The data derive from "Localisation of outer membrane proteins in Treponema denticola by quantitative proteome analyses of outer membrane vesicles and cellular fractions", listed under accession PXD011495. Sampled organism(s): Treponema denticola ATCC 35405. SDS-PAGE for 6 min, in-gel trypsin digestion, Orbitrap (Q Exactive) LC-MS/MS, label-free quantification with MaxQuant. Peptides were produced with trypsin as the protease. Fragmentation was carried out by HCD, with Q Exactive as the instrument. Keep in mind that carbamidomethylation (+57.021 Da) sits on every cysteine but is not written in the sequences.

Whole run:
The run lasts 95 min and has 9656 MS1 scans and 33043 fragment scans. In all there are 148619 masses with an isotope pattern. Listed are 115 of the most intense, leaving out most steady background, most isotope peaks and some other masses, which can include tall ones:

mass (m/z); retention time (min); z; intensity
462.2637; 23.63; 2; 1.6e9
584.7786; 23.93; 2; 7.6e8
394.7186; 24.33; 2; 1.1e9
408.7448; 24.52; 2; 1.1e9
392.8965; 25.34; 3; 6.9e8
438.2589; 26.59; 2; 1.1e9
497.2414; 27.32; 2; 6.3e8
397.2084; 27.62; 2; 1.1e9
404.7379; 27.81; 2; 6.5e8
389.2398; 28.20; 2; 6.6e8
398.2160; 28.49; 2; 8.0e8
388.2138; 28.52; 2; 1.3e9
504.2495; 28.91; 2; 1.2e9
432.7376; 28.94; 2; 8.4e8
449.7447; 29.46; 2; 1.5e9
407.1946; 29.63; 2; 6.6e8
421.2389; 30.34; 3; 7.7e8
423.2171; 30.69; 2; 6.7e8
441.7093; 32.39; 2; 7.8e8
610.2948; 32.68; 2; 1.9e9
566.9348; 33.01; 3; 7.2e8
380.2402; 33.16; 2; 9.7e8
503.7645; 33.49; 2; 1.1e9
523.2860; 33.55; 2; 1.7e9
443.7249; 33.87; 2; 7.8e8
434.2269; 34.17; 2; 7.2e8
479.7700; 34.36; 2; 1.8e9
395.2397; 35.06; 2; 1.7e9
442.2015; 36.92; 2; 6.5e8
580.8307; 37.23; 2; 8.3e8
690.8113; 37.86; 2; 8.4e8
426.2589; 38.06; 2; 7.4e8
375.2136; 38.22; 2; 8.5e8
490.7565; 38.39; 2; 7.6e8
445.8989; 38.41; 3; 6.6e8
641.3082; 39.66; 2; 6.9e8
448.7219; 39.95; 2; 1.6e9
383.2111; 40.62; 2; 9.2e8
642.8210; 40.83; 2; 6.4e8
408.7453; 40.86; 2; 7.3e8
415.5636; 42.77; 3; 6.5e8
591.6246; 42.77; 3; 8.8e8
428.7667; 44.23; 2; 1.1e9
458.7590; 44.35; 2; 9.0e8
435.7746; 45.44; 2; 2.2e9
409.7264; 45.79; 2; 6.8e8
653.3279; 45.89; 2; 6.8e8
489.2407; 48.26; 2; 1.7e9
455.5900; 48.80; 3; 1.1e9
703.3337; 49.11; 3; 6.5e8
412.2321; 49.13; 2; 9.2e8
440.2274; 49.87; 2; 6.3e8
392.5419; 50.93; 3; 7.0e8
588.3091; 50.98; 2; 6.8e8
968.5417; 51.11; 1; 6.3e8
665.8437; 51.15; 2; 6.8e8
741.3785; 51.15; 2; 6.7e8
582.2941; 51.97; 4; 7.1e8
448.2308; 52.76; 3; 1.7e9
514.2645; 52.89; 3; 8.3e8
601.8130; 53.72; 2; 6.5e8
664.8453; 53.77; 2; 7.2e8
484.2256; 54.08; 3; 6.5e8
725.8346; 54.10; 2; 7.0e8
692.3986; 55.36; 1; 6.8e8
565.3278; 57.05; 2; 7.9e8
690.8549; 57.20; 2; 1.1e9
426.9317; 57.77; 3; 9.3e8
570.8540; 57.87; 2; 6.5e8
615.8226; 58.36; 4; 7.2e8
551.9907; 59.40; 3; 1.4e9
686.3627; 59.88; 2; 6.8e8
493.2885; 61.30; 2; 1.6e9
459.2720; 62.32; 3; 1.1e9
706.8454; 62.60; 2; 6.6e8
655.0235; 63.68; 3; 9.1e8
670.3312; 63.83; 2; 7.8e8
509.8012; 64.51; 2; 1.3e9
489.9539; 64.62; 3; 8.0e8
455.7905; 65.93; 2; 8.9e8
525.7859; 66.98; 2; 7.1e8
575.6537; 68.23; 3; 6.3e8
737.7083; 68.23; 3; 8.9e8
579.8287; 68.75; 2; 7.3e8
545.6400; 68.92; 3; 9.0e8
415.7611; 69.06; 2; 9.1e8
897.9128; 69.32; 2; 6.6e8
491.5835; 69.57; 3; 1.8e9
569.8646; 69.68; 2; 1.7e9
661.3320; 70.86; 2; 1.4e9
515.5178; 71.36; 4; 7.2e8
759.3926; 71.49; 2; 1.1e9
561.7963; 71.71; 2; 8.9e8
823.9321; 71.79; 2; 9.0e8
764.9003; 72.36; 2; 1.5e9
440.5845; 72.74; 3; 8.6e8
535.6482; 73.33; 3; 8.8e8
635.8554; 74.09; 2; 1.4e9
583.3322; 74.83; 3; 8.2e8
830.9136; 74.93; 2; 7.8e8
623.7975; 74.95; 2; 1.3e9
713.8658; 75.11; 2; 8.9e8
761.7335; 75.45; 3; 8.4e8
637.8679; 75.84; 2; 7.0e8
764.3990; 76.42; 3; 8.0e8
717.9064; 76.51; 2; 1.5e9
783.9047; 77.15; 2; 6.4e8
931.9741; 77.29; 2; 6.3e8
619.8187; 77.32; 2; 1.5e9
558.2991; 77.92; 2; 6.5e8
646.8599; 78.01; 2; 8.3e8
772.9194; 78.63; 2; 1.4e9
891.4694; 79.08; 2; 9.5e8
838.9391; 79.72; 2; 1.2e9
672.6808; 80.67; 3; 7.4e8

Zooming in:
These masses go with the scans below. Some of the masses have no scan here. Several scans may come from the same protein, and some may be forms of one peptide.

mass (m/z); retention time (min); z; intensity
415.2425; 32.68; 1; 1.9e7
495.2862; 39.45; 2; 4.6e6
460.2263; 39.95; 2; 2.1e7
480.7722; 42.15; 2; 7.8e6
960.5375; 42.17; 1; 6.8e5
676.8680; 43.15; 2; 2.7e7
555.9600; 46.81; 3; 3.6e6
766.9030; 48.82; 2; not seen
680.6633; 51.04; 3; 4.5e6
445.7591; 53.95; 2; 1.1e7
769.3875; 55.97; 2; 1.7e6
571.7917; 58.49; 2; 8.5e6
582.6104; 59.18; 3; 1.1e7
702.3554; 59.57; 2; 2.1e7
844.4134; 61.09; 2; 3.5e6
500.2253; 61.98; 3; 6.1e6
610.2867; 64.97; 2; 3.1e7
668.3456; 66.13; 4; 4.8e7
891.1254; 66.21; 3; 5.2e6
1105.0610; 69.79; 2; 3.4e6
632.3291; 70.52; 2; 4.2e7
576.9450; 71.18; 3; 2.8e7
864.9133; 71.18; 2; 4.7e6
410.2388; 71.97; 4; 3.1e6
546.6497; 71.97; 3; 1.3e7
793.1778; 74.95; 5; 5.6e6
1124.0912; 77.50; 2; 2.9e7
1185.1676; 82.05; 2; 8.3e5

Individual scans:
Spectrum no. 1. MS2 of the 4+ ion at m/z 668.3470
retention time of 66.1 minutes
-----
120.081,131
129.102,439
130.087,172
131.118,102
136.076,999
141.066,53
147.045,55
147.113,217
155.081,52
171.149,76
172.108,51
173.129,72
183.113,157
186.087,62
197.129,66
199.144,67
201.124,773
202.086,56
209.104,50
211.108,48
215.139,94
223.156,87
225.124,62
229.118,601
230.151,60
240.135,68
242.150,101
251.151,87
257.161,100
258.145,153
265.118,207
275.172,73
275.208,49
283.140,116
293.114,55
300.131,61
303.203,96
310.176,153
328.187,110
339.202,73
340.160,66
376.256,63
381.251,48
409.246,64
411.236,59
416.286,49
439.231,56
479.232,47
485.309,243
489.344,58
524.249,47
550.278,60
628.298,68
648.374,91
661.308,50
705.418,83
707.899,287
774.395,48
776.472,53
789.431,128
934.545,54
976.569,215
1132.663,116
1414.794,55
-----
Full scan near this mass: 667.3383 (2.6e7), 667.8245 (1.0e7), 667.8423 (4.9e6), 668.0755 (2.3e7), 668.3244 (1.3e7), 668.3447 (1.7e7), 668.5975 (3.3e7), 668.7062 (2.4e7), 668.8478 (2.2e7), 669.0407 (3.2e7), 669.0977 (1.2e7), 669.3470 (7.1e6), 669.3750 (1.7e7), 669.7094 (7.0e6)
Proposed sequence: VELQANNIHIFGDADQEKYPLQK
Confidence: 90%
Matched peaks: 120.081: imm(F), 129.102: y(1)-H2O, 130.087: y(1)-NH3, 136.076: imm(Y), 147.113: y(1), 186.087: internal-AN, 201.124: a(2), 211.108: b(2)-H2O, 223.156: internal-IH-CO, 229.118: b(2), 242.150: internal-LQ, 251.151: internal-IH, 257.161: y(2)-H2O, 258.145: y(2)-NH3, 275.172: y(2), 300.131: internal-ANN, 339.202: internal-PLQ, 485.309: y(4), 648.374: y(5), 776.472: y(6)

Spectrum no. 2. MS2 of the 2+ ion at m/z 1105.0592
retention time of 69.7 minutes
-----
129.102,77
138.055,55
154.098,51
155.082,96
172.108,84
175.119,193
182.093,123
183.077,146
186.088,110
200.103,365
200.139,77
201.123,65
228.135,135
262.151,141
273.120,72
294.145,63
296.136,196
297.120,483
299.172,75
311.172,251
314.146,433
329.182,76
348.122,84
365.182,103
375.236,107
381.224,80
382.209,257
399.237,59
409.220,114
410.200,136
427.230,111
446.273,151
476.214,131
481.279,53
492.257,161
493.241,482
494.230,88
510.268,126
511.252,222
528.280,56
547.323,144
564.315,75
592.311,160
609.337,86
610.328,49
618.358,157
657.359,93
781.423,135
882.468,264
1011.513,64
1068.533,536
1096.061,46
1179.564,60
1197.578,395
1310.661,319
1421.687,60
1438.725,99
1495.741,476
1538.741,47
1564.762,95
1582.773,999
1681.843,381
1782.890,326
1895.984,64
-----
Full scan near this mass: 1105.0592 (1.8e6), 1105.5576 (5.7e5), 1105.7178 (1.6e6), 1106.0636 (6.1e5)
Proposed sequence: QANLTVSGQLEGETYATALSR
Confidence: 99%
Matched peaks: 172.108: a(2), 175.119: y(1), 182.093: b(2)-H2O, 183.077: b(2)-NH3, 186.088: internal-AN, 200.103: b(2), 200.139: internal-NL-CO, 201.123: internal-TV, 228.135: internal-NL, 262.151: y(2), 273.120: internal-SGQ, 296.136: b(3)-H2O, 297.120: b(3)-NH3, 299.172: internal-ANL, 311.172: internal-NLT-H2O, 314.146: b(3), 329.182: internal-NLT, 375.236: y(3), 399.237: a(4), 409.220: b(4)-H2O, 410.200: b(4)-NH3, 427.230: b(4), 446.273: y(4), 510.268: b(5)-H2O, 511.252: b(5)-NH3, 528.280: b(5), 547.323: y(5), 609.337: b(6)-H2O, 618.358: y(6), 781.423: y(7), 882.468: y(8), 1011.513: y(9), 1068.533: y(10), 1096.061: prec-H2O(2+), 1179.564: y(11)-H2O, 1197.578: y(11), 1310.661: y(12), 1421.687: y(13)-NH3, 1438.725: y(13), 1495.741: y(14), 1564.762: y(15)-H2O, 1582.773: y(15), 1681.843: y(16), 1782.890: y(17), 1895.984: y(18)

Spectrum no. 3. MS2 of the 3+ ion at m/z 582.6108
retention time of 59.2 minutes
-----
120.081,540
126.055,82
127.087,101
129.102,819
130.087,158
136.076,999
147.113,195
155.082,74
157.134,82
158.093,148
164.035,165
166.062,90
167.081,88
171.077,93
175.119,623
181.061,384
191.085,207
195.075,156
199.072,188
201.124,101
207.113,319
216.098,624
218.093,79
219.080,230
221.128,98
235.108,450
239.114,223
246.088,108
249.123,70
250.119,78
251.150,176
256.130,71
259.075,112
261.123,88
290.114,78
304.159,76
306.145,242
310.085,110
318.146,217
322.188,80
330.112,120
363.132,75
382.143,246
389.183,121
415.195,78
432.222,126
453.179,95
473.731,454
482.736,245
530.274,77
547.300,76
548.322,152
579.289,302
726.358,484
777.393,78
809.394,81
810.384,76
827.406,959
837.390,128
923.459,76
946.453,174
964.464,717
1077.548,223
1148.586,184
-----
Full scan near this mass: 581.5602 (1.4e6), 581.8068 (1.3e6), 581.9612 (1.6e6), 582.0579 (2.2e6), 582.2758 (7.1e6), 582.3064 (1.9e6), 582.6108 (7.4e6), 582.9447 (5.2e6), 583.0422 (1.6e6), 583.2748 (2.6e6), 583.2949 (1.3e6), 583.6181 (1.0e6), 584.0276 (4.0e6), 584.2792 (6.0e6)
Proposed sequence: SQM(ox)AYAIHTFFQER at M+1
Confidence: 99%
Matched peaks: 120.081: imm(F), 136.076: imm(Y), 158.093: y(1)-NH3, 175.119: y(1), 191.085: internal-M(ox)A-CO, 199.072: b(2)-NH3, 207.113: internal-AY-CO, 216.098: b(2), 219.080: internal-M(ox)A, 221.128: internal-TF-CO, 235.108: internal-AY, 239.114: internal-HT, 249.123: internal-TF, 251.150: internal-IH, 304.159: y(2), 306.145: internal-AYA, 322.188: internal-AIH, 363.132: b(3), 382.143: internal-M(ox)AY, 415.195: y(3)-NH3, 432.222: y(3), 453.179: internal-M(ox)AYA, 473.731: y(7)-H2O(2+), 482.736: y(7)(2+), 530.274: y(8)-H2O(2+), 579.289: y(4), 726.358: y(5), 809.394: y(6)-H2O, 810.384: y(6)-NH3, 827.406: y(6), 946.453: y(7)-H2O, 964.464: y(7), 1077.548: y(8), 1148.586: y(9)

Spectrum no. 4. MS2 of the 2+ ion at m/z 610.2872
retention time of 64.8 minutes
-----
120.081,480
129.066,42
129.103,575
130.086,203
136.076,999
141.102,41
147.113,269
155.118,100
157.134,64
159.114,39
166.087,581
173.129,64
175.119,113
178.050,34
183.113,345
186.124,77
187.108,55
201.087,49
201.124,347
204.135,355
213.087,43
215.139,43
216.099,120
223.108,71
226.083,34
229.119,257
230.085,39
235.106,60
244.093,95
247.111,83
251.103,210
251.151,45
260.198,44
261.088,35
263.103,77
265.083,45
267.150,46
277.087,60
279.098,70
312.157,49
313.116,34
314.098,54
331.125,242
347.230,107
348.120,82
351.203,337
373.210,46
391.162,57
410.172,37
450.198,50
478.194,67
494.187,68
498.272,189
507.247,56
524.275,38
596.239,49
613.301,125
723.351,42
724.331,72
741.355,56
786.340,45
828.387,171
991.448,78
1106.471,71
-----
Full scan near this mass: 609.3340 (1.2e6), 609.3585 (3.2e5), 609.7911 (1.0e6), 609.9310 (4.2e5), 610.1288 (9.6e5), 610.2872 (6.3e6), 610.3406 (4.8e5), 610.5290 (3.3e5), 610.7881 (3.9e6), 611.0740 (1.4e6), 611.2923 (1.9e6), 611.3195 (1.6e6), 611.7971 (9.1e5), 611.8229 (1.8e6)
Proposed sequence: IDYSQDFFGK
Confidence: 99%
Matched peaks: 120.081: imm(F), 129.103: y(1)-H2O, 130.086: y(1)-NH3, 136.076: imm(Y), 147.113: y(1), 186.124: y(2)-H2O, 187.108: y(2)-NH3, 201.124: a(2), 204.135: y(2), 216.099: internal-SQ, 223.108: internal-YS-CO, 229.119: b(2), 235.106: internal-DF-CO, 244.093: internal-QD, 251.103: internal-YS, 263.103: internal-DF, 279.098: internal-DY, 313.116: internal-SQD-H2O, 331.125: internal-SQD, 351.203: y(3), 391.162: internal-QDF, 410.172: internal-DFF, 478.194: internal-SQDF, 494.187: internal-DYSQ, 498.272: y(4), 613.301: y(5), 723.351: y(6)-H2O, 724.331: y(6)-NH3, 741.355: y(6), 828.387: y(7), 991.448: y(8), 1106.471: y(9)

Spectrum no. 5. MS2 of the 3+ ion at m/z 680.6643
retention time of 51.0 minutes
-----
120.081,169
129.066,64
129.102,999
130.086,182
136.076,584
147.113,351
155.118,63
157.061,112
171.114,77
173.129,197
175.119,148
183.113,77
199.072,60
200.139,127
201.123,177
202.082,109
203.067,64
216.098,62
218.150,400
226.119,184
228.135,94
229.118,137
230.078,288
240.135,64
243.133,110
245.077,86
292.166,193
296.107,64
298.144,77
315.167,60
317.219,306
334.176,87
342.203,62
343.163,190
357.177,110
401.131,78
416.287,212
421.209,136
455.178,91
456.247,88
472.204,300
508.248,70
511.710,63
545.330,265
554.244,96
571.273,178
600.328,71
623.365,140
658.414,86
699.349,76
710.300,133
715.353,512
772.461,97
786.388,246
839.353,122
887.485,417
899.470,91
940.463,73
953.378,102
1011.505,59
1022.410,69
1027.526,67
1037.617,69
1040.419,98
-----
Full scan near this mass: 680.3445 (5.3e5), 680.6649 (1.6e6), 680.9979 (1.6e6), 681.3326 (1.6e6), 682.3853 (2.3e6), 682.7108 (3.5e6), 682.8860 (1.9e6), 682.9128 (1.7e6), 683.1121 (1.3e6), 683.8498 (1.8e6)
Proposed sequence: YKESSDENSIDNIEVVAK
Confidence: 99%
Matched peaks: 129.102: y(1)-H2O, 130.086: y(1)-NH3, 136.076: imm(Y), 147.113: y(1), 171.114: internal-VA, 200.139: y(2)-H2O, 201.123: y(2)-NH3, 202.082: internal-NS, 203.067: internal-SD, 218.150: y(2), 228.135: internal-NI, 229.118: internal-ID, 230.078: internal-DN, 243.133: internal-IE, 245.077: internal-DE, 292.166: b(2), 298.144: b(5)(2+), 315.167: internal-NSI, 317.219: y(3), 342.203: internal-IEV, 343.163: internal-IDN, 357.177: internal-NIE, 416.287: y(4), 421.209: b(3), 456.247: internal-IDNI, 472.204: internal-DNIE, 511.710: b(9)-H2O(2+), 545.330: y(5), 658.414: y(6), 710.300: b(6), 772.461: y(7), 887.485: y(8), 953.378: b(8), 1022.410: b(9)-H2O, 1040.419: b(9)

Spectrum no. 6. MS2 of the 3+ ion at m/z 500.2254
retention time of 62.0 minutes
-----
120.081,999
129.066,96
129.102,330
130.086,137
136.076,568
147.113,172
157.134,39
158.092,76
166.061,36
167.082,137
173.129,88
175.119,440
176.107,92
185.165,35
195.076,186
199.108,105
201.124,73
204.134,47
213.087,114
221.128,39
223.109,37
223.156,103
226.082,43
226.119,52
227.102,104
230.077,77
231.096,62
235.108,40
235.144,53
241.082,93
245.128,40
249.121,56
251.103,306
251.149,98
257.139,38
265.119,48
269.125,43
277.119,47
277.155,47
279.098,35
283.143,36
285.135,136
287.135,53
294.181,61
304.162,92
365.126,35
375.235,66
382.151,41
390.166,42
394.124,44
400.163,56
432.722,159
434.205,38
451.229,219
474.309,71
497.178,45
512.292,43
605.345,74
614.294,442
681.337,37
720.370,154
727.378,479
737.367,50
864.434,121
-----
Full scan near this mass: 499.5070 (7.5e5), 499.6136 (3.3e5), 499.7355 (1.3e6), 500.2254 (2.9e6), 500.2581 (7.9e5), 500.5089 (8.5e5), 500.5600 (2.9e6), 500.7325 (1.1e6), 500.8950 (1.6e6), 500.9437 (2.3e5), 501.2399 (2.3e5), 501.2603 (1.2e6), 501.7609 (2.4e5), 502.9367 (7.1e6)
Proposed sequence: EENDFHLYFER
Confidence: 99%
Matched peaks: 120.081: imm(F), 136.076: imm(Y), 158.092: y(1)-NH3, 175.119: y(1), 223.156: internal-HL-CO, 226.119: y(3)(2+), 230.077: internal-ND, 231.096: a(2), 241.082: b(2)-H2O, 249.121: internal-FE-CO, 251.149: internal-HL, 257.139: internal-FH-CO, 277.119: internal-FE, 277.155: internal-LY, 285.135: internal-FH, 287.135: y(2)-NH3, 304.162: y(2), 400.163: internal-DFH, 432.722: y(6)(2+), 434.205: y(3)-NH3, 451.229: y(3), 614.294: y(4), 727.378: y(5), 864.434: y(6)

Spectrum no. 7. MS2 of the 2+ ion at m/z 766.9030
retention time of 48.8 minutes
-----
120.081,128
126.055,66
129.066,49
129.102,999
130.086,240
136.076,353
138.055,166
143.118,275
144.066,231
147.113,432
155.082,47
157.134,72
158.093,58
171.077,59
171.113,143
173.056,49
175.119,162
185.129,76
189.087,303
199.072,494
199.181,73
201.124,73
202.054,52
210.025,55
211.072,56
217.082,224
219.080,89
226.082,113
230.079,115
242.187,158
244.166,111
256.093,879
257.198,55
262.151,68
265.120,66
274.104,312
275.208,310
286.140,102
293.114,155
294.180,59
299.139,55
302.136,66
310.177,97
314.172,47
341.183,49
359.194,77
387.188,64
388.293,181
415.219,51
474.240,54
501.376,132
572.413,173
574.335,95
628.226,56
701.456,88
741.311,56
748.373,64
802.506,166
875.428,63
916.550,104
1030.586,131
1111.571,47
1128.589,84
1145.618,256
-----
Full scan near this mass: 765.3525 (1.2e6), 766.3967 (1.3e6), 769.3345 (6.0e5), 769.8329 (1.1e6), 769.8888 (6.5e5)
Proposed sequence: DTGLDNNTEALLKK at M+1
Confidence: 99%
Matched peaks: 129.102: y(1)-H2O, 130.086: y(1)-NH3, 143.118: internal-GL-CO, 147.113: y(1), 157.134: internal-AL-CO, 171.113: internal-GL, 185.129: internal-AL, 189.087: a(2), 199.072: b(2)-H2O, 217.082: b(2), 230.079: internal-DN, 242.187: internal-LK, 256.093: b(3)-H2O, 257.198: y(2)-H2O, 274.104: b(3), 275.208: y(2), 286.140: internal-GLD, 302.136: internal-TEA, 314.172: internal-EAL, 359.194: a(4), 387.188: b(4), 388.293: y(3), 415.219: internal-TEAL, 501.376: y(4), 572.413: y(5), 701.456: y(6), 802.506: y(7), 916.550: y(8), 1030.586: y(9), 1128.589: y(10)-NH3, 1145.618: y(10)

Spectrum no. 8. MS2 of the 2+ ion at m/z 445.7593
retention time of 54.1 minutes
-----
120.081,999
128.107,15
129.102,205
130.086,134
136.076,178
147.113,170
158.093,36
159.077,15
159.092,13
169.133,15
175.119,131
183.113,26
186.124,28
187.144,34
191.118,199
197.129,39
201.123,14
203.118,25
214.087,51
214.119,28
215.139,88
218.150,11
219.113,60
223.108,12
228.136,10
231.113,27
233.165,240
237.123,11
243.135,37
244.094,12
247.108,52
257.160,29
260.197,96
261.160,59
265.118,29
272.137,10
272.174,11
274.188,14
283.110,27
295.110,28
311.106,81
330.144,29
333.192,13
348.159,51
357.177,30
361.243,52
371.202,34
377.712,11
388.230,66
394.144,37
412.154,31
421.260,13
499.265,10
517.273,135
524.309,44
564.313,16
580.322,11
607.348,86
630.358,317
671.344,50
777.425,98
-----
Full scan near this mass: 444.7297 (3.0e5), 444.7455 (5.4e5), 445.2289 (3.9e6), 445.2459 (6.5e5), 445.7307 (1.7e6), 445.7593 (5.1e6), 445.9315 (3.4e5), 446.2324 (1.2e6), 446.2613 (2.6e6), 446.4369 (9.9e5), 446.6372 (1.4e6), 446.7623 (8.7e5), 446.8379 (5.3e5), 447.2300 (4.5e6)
Proposed sequence: LFIENVR
Confidence: 99%
Matched peaks: 120.081: imm(F), 158.093: y(1)-NH3, 175.119: y(1), 186.124: internal-NV-CO, 214.119: internal-NV, 215.139: internal-IE-CO, 233.165: a(2), 243.135: internal-IE, 244.094: internal-EN, 257.160: y(2)-NH3, 261.160: b(2), 274.188: y(2), 357.177: internal-IEN, 371.202: y(3)-NH3, 388.230: y(3), 499.265: y(4)-H2O, 517.273: y(4), 630.358: y(5), 777.425: y(6)

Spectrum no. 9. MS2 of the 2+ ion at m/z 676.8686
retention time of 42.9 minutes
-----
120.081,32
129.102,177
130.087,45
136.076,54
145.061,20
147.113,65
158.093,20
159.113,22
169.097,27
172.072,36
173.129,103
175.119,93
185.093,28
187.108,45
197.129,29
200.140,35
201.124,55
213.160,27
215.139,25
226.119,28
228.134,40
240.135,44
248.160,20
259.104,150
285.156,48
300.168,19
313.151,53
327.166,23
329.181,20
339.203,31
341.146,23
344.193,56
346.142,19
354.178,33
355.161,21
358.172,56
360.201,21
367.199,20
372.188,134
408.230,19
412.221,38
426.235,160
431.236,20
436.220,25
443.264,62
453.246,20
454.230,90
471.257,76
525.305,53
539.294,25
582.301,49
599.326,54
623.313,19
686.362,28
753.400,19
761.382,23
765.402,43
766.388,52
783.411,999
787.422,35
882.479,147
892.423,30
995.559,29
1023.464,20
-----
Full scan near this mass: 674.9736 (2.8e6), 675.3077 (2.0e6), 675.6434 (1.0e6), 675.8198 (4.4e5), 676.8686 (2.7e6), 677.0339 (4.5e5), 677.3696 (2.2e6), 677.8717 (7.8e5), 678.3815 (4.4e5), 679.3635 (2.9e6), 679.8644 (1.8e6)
Proposed sequence: VSGNLVPSPAAGQR
Confidence: 99%
Matched peaks: 145.061: internal-SG, 158.093: y(1)-NH3, 159.113: a(2), 169.097: b(2)-H2O, 172.072: internal-GN, 175.119: y(1), 185.093: internal-PS, 187.108: b(2), 197.129: internal-VP, 200.140: internal-NL-CO, 213.160: internal-LV, 226.119: b(3)-H2O, 228.134: internal-NL, 240.135: internal-PAA, 259.104: internal-SGN, 285.156: internal-GNL, 327.166: internal-SPAA, 341.146: b(4)-NH3, 358.172: b(4), 360.201: y(3), 372.188: internal-SGNL, 431.236: y(4), 443.264: a(5), 453.246: b(5)-H2O, 454.230: b(5)-NH3, 471.257: b(5), 582.301: y(6)-NH3, 599.326: y(6), 686.362: y(7), 765.402: y(8)-H2O, 766.388: y(8)-NH3, 783.411: y(8), 882.479: y(9), 995.559: y(10)

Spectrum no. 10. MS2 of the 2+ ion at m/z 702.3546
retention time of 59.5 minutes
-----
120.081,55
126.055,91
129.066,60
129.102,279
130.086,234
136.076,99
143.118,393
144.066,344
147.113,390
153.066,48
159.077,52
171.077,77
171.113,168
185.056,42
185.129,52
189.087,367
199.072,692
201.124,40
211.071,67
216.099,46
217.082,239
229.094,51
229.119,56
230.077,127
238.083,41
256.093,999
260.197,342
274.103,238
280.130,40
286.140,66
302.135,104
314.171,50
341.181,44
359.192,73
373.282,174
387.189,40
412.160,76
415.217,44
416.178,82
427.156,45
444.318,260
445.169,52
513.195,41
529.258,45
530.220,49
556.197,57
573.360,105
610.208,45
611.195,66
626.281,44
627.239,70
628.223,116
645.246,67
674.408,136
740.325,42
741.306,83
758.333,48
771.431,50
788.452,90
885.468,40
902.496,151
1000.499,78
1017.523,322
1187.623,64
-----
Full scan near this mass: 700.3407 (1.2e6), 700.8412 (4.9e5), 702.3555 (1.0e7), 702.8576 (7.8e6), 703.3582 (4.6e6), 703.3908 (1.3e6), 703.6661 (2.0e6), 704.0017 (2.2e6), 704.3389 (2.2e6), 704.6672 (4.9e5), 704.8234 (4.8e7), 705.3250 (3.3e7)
Proposed sequence: DTGLDNNTEALLK
Confidence: 99%
Matched peaks: 129.102: y(1)-H2O, 130.086: y(1)-NH3, 143.118: internal-GL-CO, 147.113: y(1), 159.077: internal-TG, 171.113: internal-GL, 185.129: internal-AL, 189.087: a(2), 199.072: b(2)-H2O, 201.124: internal-LD-CO, 216.099: internal-NT, 217.082: b(2), 229.094: internal-NN, 229.119: internal-LD, 230.077: internal-DN, 256.093: b(3)-H2O, 260.197: y(2), 274.103: b(3), 286.140: internal-GLD, 302.135: internal-TEA, 314.171: internal-EAL, 359.192: a(4), 373.282: y(3), 387.189: b(4), 415.217: internal-TEAL, 416.178: internal-NTEA, 444.318: y(4), 445.169: internal-DNNT, 573.360: y(5), 674.408: y(6), 771.431: y(7)-NH3, 788.452: y(7), 885.468: y(8)-NH3, 902.496: y(8), 1000.499: y(9)-NH3, 1017.523: y(9), 1187.623: y(11)

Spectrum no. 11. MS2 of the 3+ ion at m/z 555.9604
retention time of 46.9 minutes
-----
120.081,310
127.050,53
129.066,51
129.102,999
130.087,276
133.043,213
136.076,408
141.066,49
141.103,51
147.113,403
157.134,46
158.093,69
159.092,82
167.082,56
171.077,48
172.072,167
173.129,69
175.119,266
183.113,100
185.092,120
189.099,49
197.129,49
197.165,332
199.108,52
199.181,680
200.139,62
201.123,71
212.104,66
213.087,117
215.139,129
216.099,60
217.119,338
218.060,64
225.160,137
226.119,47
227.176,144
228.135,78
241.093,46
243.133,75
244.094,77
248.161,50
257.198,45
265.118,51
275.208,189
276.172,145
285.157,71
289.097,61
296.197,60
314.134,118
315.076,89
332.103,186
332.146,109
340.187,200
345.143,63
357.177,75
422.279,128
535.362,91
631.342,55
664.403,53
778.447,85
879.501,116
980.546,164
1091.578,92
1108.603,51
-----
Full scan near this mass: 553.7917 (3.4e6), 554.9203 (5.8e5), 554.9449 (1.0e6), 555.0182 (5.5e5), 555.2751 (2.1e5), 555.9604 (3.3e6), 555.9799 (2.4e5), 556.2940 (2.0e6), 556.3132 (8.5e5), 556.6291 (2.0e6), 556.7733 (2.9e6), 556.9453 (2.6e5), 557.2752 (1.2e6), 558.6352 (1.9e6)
Proposed sequence: IINGCQTTNELFKK
Confidence: 99%
Matched peaks: 120.081: imm(F), 129.102: y(1)-H2O, 130.087: y(1)-NH3, 133.043: imm(C(cam)), 147.113: y(1), 199.181: a(2), 227.176: b(2), 257.198: y(2)-H2O, 275.208: y(2), 285.157: internal-ING, 332.103: internal-NGC, 345.143: internal-TNE, 357.177: internal-NEL, 422.279: y(3), 535.362: y(4), 664.403: y(5), 778.447: y(6), 879.501: y(7), 980.546: y(8), 1091.578: y(9)-NH3, 1108.603: y(9)

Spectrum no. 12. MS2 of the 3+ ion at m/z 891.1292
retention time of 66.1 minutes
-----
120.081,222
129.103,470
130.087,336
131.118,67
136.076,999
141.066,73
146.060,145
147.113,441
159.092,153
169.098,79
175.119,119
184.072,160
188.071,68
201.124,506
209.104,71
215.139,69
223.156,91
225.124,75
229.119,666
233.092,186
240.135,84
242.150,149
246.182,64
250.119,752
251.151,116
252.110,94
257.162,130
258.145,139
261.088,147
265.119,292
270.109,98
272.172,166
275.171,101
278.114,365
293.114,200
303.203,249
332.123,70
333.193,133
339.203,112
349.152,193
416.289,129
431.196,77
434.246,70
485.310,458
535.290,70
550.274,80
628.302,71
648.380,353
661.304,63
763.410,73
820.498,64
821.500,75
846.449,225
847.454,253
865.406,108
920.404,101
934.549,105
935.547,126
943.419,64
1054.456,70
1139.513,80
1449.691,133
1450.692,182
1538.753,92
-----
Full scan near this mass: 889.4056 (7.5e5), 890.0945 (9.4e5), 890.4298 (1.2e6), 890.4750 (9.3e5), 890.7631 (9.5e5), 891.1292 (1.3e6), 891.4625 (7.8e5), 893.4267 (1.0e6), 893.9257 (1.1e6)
Proposed sequence: VELQANNIHIFGDADQEKYPLQK at M+1
Confidence: 85%
Matched peaks: 120.081: imm(F), 129.103: y(1)-H2O, 130.087: y(1)-NH3, 136.076: imm(Y), 147.113: y(1), 201.124: a(2), 229.119: b(2), 257.162: y(2)-H2O, 258.145: y(2)-NH3, 275.171: y(2), 339.203: internal-PLQ, 485.310: y(4), 1538.753: y(13)

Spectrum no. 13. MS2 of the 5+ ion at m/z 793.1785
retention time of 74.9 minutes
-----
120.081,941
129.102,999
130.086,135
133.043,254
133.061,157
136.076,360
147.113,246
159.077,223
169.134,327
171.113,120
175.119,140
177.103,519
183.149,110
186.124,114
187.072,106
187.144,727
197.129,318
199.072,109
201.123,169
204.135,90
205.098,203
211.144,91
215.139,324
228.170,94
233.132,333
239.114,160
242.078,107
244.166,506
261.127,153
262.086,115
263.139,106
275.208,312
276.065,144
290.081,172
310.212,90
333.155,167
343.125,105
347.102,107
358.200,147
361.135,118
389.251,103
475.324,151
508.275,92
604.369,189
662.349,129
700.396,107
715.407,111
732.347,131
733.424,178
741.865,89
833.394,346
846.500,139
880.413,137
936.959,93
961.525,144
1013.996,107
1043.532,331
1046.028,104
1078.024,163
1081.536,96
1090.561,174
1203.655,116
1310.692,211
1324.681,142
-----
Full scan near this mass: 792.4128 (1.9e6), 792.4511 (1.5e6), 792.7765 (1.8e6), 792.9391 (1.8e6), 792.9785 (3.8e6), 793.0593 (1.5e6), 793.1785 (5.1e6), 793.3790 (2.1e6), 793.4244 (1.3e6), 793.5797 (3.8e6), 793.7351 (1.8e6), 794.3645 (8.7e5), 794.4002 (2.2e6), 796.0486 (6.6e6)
Proposed sequence: GFQYVHTPIITGSDCEGAGEM(ox)FHVTTFDIEETVKK at M+2
Confidence: 85%
Matched peaks: 120.081: imm(F), 129.102: y(1)-H2O, 130.086: y(1)-NH3, 133.043: imm(C(cam)), 136.076: imm(Y), 147.113: y(1), 177.103: a(2), 205.098: b(2), 275.208: y(2), 333.155: b(3), 347.102: internal-CEG, 358.200: y(6)-H2O(2+), 361.135: internal-TGSD, 475.324: y(4), 604.369: y(5), 732.347: b(6), 833.394: b(7), 846.500: y(7), 961.525: y(8), 1013.996: y(17)(2+), 1043.532: b(9), 1046.028: y(19)-CH4SO(2+), 1078.024: y(19)(2+), 1310.692: y(11)

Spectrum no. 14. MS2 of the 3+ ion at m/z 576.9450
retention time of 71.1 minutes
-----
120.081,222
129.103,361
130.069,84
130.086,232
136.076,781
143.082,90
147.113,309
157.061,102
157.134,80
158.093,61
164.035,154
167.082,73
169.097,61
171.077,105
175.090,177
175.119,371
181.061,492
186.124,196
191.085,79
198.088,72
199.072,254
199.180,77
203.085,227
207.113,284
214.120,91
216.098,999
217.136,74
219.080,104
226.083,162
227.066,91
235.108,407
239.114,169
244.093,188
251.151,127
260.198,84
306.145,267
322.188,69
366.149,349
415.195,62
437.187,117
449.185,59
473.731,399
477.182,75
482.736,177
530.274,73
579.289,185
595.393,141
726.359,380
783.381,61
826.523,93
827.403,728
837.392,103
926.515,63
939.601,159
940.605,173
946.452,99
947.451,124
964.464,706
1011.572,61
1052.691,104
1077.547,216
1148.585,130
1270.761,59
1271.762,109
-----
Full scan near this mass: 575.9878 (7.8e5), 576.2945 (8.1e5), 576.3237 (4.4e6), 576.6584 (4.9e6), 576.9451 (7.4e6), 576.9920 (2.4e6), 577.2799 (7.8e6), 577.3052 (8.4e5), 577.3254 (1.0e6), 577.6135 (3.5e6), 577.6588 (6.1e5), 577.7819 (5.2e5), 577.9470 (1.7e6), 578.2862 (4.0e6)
Proposed sequence: SQMAYAIHTFFQER
Confidence: 99%
Matched peaks: 120.081: imm(F), 136.076: imm(Y), 158.093: y(1)-NH3, 175.090: internal-MA-CO, 175.119: y(1), 198.088: b(2)-H2O, 199.072: b(2)-NH3, 203.085: internal-MA, 207.113: internal-AY-CO, 216.098: b(2), 235.108: internal-AY, 239.114: internal-HT, 251.151: internal-IH, 306.145: internal-AYA, 322.188: internal-AIH, 366.149: internal-MAY, 415.195: y(3)-NH3, 437.187: internal-MAYA, 473.731: y(7)-H2O(2+), 482.736: y(7)(2+), 530.274: y(8)-H2O(2+), 579.289: y(4), 726.359: y(5), 827.403: y(6), 946.452: y(7)-H2O, 964.464: y(7), 1077.547: y(8), 1148.585: y(9)

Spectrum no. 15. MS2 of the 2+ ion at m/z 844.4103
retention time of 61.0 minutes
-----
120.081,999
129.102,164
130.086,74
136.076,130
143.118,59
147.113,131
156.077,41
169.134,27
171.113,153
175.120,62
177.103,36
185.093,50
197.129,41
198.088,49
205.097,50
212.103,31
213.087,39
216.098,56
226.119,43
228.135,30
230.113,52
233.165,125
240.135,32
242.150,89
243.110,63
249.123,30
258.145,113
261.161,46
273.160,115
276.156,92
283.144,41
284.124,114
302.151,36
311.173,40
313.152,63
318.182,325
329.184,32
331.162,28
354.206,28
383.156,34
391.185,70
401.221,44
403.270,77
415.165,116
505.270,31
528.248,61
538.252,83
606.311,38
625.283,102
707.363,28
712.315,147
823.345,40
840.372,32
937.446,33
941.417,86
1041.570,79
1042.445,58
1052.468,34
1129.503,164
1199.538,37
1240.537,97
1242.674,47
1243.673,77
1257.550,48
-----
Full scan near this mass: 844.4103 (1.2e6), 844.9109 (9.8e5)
Proposed sequence: IGFIQSTTQSSFDEK
Confidence: 99%
Matched peaks: 120.081: imm(F), 129.102: y(1)-H2O, 130.086: y(1)-NH3, 143.118: a(2), 147.113: y(1), 171.113: b(2), 177.103: internal-GF-CO, 198.088: internal-QS-H2O, 205.097: internal-GF, 212.103: internal-TQ-H2O, 216.098: internal-QS, 230.113: internal-TQ, 233.165: internal-FI-CO, 242.150: internal-IQ, 258.145: y(2)-H2O, 261.161: internal-FI, 276.156: y(2), 311.173: internal-IQS-H2O, 313.152: internal-TTQ-H2O, 318.182: b(3), 329.184: internal-IQS, 331.162: internal-TTQ, 391.185: y(3), 538.252: y(4), 625.283: y(5), 712.315: y(6), 823.345: y(7)-NH3, 840.372: y(7), 941.417: y(8), 1129.503: y(10), 1240.537: y(11)-NH3, 1257.550: y(11)

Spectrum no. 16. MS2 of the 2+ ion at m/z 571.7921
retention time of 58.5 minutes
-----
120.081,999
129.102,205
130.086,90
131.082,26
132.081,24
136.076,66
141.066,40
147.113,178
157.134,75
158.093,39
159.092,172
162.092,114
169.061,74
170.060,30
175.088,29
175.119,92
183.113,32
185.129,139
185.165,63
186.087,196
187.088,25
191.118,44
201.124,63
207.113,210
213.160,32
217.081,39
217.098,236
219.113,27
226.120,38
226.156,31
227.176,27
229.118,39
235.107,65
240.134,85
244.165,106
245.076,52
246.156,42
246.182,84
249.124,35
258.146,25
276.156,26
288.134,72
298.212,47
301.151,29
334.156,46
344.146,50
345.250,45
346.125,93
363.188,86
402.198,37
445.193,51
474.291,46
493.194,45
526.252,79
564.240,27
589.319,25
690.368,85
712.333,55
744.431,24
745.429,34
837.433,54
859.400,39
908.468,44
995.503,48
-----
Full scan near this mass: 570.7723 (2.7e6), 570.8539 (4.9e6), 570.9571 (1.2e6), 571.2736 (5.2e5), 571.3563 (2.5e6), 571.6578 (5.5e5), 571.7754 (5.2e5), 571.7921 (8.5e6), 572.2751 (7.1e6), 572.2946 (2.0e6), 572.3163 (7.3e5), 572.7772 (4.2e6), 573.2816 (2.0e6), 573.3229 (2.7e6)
Proposed sequence: FSAFTDEVVK
Confidence: 99%
Matched peaks: 120.081: imm(F), 129.102: y(1)-H2O, 130.086: y(1)-NH3, 147.113: y(1), 191.118: internal-AF-CO, 201.124: internal-EV-CO, 207.113: a(2), 217.081: internal-TD, 217.098: b(2)-H2O, 219.113: internal-AF, 229.118: internal-EV, 235.107: b(2), 245.076: internal-DE, 246.182: y(2), 249.124: internal-FT, 288.134: b(3)-H2O, 344.146: internal-DEV, 345.250: y(3), 346.125: internal-TDE, 445.193: internal-TDEV, 474.291: y(4), 493.194: internal-FTDE, 589.319: y(5), 690.368: y(6), 837.433: y(7), 908.468: y(8), 995.503: y(9)
Further peaks fit a co-eluting peptide: ANVFWYSEK, charge 2, m/z 572.28; its peaks: 186.087: b(2), 276.156: y(2), 363.188: y(3), 526.252: y(4), 712.333: y(5), 859.400: y(6)

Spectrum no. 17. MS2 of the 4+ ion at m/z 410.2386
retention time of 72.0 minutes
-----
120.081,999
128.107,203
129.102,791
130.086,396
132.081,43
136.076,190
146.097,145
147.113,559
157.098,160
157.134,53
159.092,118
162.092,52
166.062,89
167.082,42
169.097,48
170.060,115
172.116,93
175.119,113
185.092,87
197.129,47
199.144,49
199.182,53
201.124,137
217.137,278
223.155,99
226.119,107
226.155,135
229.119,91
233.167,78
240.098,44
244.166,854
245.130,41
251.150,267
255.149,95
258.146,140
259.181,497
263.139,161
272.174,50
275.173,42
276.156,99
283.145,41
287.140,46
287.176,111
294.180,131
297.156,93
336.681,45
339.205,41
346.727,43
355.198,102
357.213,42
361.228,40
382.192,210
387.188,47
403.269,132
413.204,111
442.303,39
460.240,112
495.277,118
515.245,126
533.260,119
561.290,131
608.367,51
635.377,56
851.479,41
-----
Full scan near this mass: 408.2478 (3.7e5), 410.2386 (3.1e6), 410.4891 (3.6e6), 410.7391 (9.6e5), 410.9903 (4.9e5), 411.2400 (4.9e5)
Proposed sequence: MIHLIKDILTSEPK
Confidence: 99%
Matched peaks: 129.102: y(1)-H2O, 130.086: y(1)-NH3, 147.113: y(1), 217.137: a(2), 226.155: y(2)-H2O, 244.166: y(2), 245.130: b(2), 355.198: y(3)-H2O, 357.213: internal-IKD, 382.192: b(3), 460.240: y(4), 495.277: b(4), 561.290: y(5), 608.367: b(5), 851.479: b(7)

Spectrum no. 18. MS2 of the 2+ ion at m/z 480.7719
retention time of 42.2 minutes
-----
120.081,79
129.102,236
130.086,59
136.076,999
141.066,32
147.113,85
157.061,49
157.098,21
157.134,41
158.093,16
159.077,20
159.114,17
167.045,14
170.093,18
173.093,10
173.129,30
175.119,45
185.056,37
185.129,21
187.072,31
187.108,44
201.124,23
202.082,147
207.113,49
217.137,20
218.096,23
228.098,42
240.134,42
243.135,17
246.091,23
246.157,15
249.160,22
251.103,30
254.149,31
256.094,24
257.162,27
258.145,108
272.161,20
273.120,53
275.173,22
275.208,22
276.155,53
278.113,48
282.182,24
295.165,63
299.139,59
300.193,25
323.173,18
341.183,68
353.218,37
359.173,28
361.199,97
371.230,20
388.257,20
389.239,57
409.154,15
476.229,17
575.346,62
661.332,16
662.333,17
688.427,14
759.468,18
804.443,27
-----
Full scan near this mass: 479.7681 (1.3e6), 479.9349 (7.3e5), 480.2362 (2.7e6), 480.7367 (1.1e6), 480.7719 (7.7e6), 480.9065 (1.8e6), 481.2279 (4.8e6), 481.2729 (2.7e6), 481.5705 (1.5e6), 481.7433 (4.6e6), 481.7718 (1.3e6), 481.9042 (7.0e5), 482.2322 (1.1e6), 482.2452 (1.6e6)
Proposed sequence: SNAISVIEK
Confidence: 99%
Matched peaks: 129.102: y(1)-H2O, 130.086: y(1)-NH3, 147.113: y(1), 185.056: b(2)-NH3, 202.082: b(2), 254.149: internal-AIS-H2O, 256.094: b(3)-NH3, 258.145: y(2)-H2O, 272.161: internal-AIS, 273.120: b(3), 276.155: y(2), 282.182: internal-ISV-H2O, 300.193: internal-ISV, 371.230: y(3)-H2O, 389.239: y(3), 575.346: y(5), 688.427: y(6), 759.468: y(7)

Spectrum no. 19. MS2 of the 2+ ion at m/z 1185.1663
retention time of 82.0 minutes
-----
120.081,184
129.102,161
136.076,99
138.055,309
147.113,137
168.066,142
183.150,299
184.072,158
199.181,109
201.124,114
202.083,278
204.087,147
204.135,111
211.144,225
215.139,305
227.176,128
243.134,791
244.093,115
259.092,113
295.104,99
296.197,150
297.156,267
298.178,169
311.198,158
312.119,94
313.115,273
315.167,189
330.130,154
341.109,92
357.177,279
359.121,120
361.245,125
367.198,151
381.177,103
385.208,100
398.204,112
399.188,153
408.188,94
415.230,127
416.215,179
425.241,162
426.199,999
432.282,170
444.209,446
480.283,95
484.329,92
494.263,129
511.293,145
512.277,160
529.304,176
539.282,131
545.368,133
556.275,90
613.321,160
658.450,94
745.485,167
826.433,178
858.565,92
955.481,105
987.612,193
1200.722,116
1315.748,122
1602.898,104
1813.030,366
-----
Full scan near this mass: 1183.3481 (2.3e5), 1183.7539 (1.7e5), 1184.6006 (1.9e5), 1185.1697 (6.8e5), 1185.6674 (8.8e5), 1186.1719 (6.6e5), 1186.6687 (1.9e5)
Proposed sequence: LENSIPLSSIDNVELSLLATIK
Confidence: 99%
Matched peaks: 129.102: y(1)-H2O, 147.113: y(1), 183.150: internal-IP-CO, 184.072: internal-NS-H2O, 199.181: internal-LL-CO, 201.124: internal-SI, 202.083: internal-NS, 211.144: internal-IP, 215.139: a(2), 227.176: internal-LL, 243.134: b(2), 244.093: internal-EN, 297.156: internal-NSI-H2O, 298.178: internal-SIP, 315.167: internal-NSI, 357.177: b(3), 361.245: y(3), 385.208: internal-PLSS, 416.215: a(4), 426.199: b(4)-H2O, 432.282: y(4), 444.209: b(4), 539.282: b(5)-H2O, 545.368: y(5), 613.321: internal-PLSSID, 658.450: y(6), 745.485: y(7), 858.565: y(8), 987.612: y(9), 1200.722: y(11), 1315.748: y(12), 1602.898: y(15), 1813.030: y(17)

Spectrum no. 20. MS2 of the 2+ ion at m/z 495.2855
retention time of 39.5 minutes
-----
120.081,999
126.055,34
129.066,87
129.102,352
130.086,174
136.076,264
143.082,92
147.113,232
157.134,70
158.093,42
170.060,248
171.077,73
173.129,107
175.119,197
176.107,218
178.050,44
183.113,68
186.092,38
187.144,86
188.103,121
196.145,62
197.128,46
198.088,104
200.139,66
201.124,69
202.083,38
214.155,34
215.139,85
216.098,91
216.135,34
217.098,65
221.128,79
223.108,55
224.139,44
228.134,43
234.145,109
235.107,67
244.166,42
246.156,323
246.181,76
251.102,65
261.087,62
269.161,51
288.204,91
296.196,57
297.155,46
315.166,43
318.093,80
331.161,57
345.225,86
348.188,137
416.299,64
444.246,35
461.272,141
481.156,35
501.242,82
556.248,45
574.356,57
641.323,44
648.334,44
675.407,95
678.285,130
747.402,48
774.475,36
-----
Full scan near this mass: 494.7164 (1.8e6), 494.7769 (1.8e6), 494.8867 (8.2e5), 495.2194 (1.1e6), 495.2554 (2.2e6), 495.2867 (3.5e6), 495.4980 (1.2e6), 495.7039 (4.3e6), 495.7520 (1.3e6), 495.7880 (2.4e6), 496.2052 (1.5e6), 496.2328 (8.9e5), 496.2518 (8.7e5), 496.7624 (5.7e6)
Proposed sequence: NTVTILNSK
Confidence: 99%
Matched peaks: 129.102: y(1)-H2O, 130.086: y(1)-NH3, 147.113: y(1), 188.103: a(2), 198.088: b(2)-H2O, 216.098: b(2), 216.135: y(2)-H2O, 234.145: y(2), 297.155: b(3)-H2O, 315.166: b(3), 331.161: y(3)-NH3, 348.188: y(3), 444.246: y(4)-NH3, 461.272: y(4), 574.356: y(5), 675.407: y(6), 774.475: y(7)

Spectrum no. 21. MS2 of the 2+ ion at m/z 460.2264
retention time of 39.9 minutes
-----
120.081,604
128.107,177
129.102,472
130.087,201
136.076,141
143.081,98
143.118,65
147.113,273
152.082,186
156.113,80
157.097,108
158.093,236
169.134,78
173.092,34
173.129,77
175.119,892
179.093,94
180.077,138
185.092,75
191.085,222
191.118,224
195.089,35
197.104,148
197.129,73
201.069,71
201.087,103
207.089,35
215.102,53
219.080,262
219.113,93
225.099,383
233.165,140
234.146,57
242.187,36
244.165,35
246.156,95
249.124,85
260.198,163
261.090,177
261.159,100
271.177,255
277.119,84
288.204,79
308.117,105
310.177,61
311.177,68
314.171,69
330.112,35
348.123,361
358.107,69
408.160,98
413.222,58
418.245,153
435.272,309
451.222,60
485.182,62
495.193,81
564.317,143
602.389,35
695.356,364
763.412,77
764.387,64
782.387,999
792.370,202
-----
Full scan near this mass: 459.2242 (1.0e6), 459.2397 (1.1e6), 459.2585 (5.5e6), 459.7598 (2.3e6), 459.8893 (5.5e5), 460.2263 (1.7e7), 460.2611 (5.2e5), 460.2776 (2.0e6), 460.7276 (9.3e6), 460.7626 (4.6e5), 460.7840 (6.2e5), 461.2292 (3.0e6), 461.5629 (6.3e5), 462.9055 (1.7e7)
Proposed sequence: HSMEFLR
Confidence: 99%
Matched peaks: 120.081: imm(F), 158.093: y(1)-NH3, 175.119: y(1), 191.085: internal-SM-CO, 197.104: a(2), 201.069: internal-SM-H2O, 207.089: b(2)-H2O, 219.080: internal-SM, 225.099: b(2), 233.165: internal-FL-CO, 249.124: internal-EF-CO, 261.090: internal-ME, 261.159: internal-FL, 271.177: y(2)-NH3, 277.119: internal-EF, 288.204: y(2), 330.112: internal-SME-H2O, 348.123: internal-SME, 408.160: internal-MEF, 418.245: y(3)-NH3, 435.272: y(3), 451.222: prec-H2O(2+), 485.182: b(4), 495.193: internal-SMEF, 564.317: y(4), 695.356: y(5), 782.387: y(6)

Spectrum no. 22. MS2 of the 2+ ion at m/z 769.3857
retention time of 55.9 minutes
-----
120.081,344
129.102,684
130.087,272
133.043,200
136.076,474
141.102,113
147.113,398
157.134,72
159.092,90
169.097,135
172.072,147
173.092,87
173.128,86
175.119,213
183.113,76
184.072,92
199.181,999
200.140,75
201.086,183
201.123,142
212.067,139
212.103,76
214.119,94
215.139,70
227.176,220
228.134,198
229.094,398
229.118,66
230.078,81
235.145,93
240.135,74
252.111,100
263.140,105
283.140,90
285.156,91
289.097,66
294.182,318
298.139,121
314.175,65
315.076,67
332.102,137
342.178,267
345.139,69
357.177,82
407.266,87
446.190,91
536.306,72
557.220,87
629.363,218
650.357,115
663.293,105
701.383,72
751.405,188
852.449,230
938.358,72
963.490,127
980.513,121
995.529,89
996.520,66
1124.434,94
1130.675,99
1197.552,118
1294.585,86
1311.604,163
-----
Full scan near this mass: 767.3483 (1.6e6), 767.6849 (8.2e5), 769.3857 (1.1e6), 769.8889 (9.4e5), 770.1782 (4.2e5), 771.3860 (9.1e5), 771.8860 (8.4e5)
Against scan 11, the neutral mass is about 128.10 Da lighter. Recurring here: scan 11's b(2) and y(1). Shifted by that mass: that scan's y(3) to 294.182 (y(2) here), y(4) to 407.266 (y(3) here), y(5) to 536.306 (y(4) here), y(6) to 650.357 (y(5) here), y(7) to 751.405 (y(6) here).
Proposed sequence: IINGCQTTNELFK
Confidence: 99%
Matched peaks: 120.081: imm(F), 129.102: y(1)-H2O, 130.087: y(1)-NH3, 133.043: imm(C(cam)), 147.113: y(1), 199.181: a(2), 227.176: b(2), 285.156: internal-ING, 294.182: y(2), 332.102: internal-NGC, 345.139: internal-TNE, 357.177: internal-NEL, 407.266: y(3), 446.190: internal-TTNE, 536.306: y(4), 650.357: y(5), 751.405: y(6), 852.449: y(7), 963.490: y(8)-NH3, 980.513: y(8), 1197.552: y(10), 1294.585: y(11)-NH3, 1311.604: y(11)

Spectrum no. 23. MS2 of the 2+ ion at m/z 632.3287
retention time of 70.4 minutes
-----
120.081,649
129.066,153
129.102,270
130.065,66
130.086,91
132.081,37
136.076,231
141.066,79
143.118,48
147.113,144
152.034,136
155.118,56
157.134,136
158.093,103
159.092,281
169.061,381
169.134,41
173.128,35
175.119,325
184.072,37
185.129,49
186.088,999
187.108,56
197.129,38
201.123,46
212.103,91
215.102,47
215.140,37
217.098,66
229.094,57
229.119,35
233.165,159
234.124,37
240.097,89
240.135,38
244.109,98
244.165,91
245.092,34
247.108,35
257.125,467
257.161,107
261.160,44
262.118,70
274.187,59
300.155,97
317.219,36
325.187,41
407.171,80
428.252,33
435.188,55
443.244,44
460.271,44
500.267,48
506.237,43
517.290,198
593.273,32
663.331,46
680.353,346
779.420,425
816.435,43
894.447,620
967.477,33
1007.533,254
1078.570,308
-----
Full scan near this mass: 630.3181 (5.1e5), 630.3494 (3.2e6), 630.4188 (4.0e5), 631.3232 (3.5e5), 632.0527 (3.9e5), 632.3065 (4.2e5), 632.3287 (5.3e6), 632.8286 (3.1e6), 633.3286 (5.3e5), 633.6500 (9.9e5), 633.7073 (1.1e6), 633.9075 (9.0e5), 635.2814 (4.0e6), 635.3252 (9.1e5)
Proposed sequence: GQAIDVYGWVR
Confidence: 99%
Matched peaks: 136.076: imm(Y), 157.134: internal-AI-CO, 158.093: a(2), 159.092: imm(W), 169.061: b(2)-NH3, 175.119: y(1), 185.129: internal-AI, 186.088: b(2), 187.108: internal-DV-CO, 201.123: internal-ID-CO, 215.102: internal-DV, 229.119: internal-ID, 240.097: b(3)-NH3, 244.109: internal-GW, 257.125: b(3), 257.161: y(2)-NH3, 274.187: y(2), 300.155: internal-AID, 407.171: internal-YGW, 435.188: internal-DVYG, 443.244: y(3)-NH3, 460.271: y(3), 500.267: y(4)-NH3, 517.290: y(4), 663.331: y(5)-NH3, 680.353: y(5), 779.420: y(6), 894.447: y(7), 1007.533: y(8), 1078.570: y(9)

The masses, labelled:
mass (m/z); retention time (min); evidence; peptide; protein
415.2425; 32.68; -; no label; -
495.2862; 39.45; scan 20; NTVTILNSK; Abortive phage infection protein C-terminal domain-containing protein (Q73P89)
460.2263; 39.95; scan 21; HSMEFLR; asnS
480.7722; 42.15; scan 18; SNAISVIEK; Abortive phage infection protein C-terminal domain-containing protein (Q73P89)
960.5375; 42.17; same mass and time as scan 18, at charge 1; SNAISVIEK; Abortive phage infection protein C-terminal domain-containing protein (Q73P89)
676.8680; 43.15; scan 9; VSGNLVPSPAAGQR; asnS
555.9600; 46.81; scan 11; IINGCQTTNELFKK; Abortive phage infection protein C-terminal domain-containing protein (Q73P89)
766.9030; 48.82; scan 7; DTGLDNNTEALLKK at M+1; asnS
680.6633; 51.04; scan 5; YKESSDENSIDNIEVVAK; Abortive phage infection protein C-terminal domain-containing protein (Q73P89)
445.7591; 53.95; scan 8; LFIENVR; Abortive phage infection protein C-terminal domain-containing protein (Q73P89)
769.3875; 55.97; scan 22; IINGCQTTNELFK; Abortive phage infection protein C-terminal domain-containing protein (Q73P89)
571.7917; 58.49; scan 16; FSAFTDEVVK; Abortive phage infection protein C-terminal domain-containing protein (Q73P89)
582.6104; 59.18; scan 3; SQM(ox)AYAIHTFFQER at M+1; asnS
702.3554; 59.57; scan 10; DTGLDNNTEALLK; asnS
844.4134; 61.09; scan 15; IGFIQSTTQSSFDEK; Abortive phage infection protein C-terminal domain-containing protein (Q73P89)
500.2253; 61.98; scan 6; EENDFHLYFER; Abortive phage infection protein C-terminal domain-containing protein (Q73P89)
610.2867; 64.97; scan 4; IDYSQDFFGK; asnS
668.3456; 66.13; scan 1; VELQANNIHIFGDADQEKYPLQK; asnS
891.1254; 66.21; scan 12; VELQANNIHIFGDADQEKYPLQK at M+1; asnS
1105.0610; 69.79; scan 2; QANLTVSGQLEGETYATALSR; asnS
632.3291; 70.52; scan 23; GQAIDVYGWVR; asnS
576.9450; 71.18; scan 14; SQMAYAIHTFFQER; asnS
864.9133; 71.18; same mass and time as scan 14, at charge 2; SQMAYAIHTFFQER; asnS
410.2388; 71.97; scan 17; MIHLIKDILTSEPK; asnS
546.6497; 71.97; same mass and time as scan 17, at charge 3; MIHLIKDILTSEPK; asnS
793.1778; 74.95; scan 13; GFQYVHTPIITGSDCEGAGEM(ox)FHVTTFDIEETVKK at M+2; asnS
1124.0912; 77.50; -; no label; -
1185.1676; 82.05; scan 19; LENSIPLSSIDNVELSLLATIK; Abortive phage infection protein C-terminal domain-containing protein (Q73P89)

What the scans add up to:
- Scans 1, 2, 3, 4, 7, 9, 10, 12, 13, 14, 17, 21 and 23: 11 peptides of Asparagine--tRNA ligase (asnS, Q73P19). These scans cover residues 1-25, 54-67, 76-112, 115-121, 141-189 and 202-232 of its 473 residues.
- Scans 5, 6, 8, 11, 15, 16, 18, 19, 20 and 22: 10 peptides of Abortive phage infection protein C-terminal domain-containing protein (TDE_0910, Q73P89). These scans cover residues 95-109, 111-120, 220-241, 260-266, 322-353, 398-408, 445-453 and 535-543 of its 570 residues.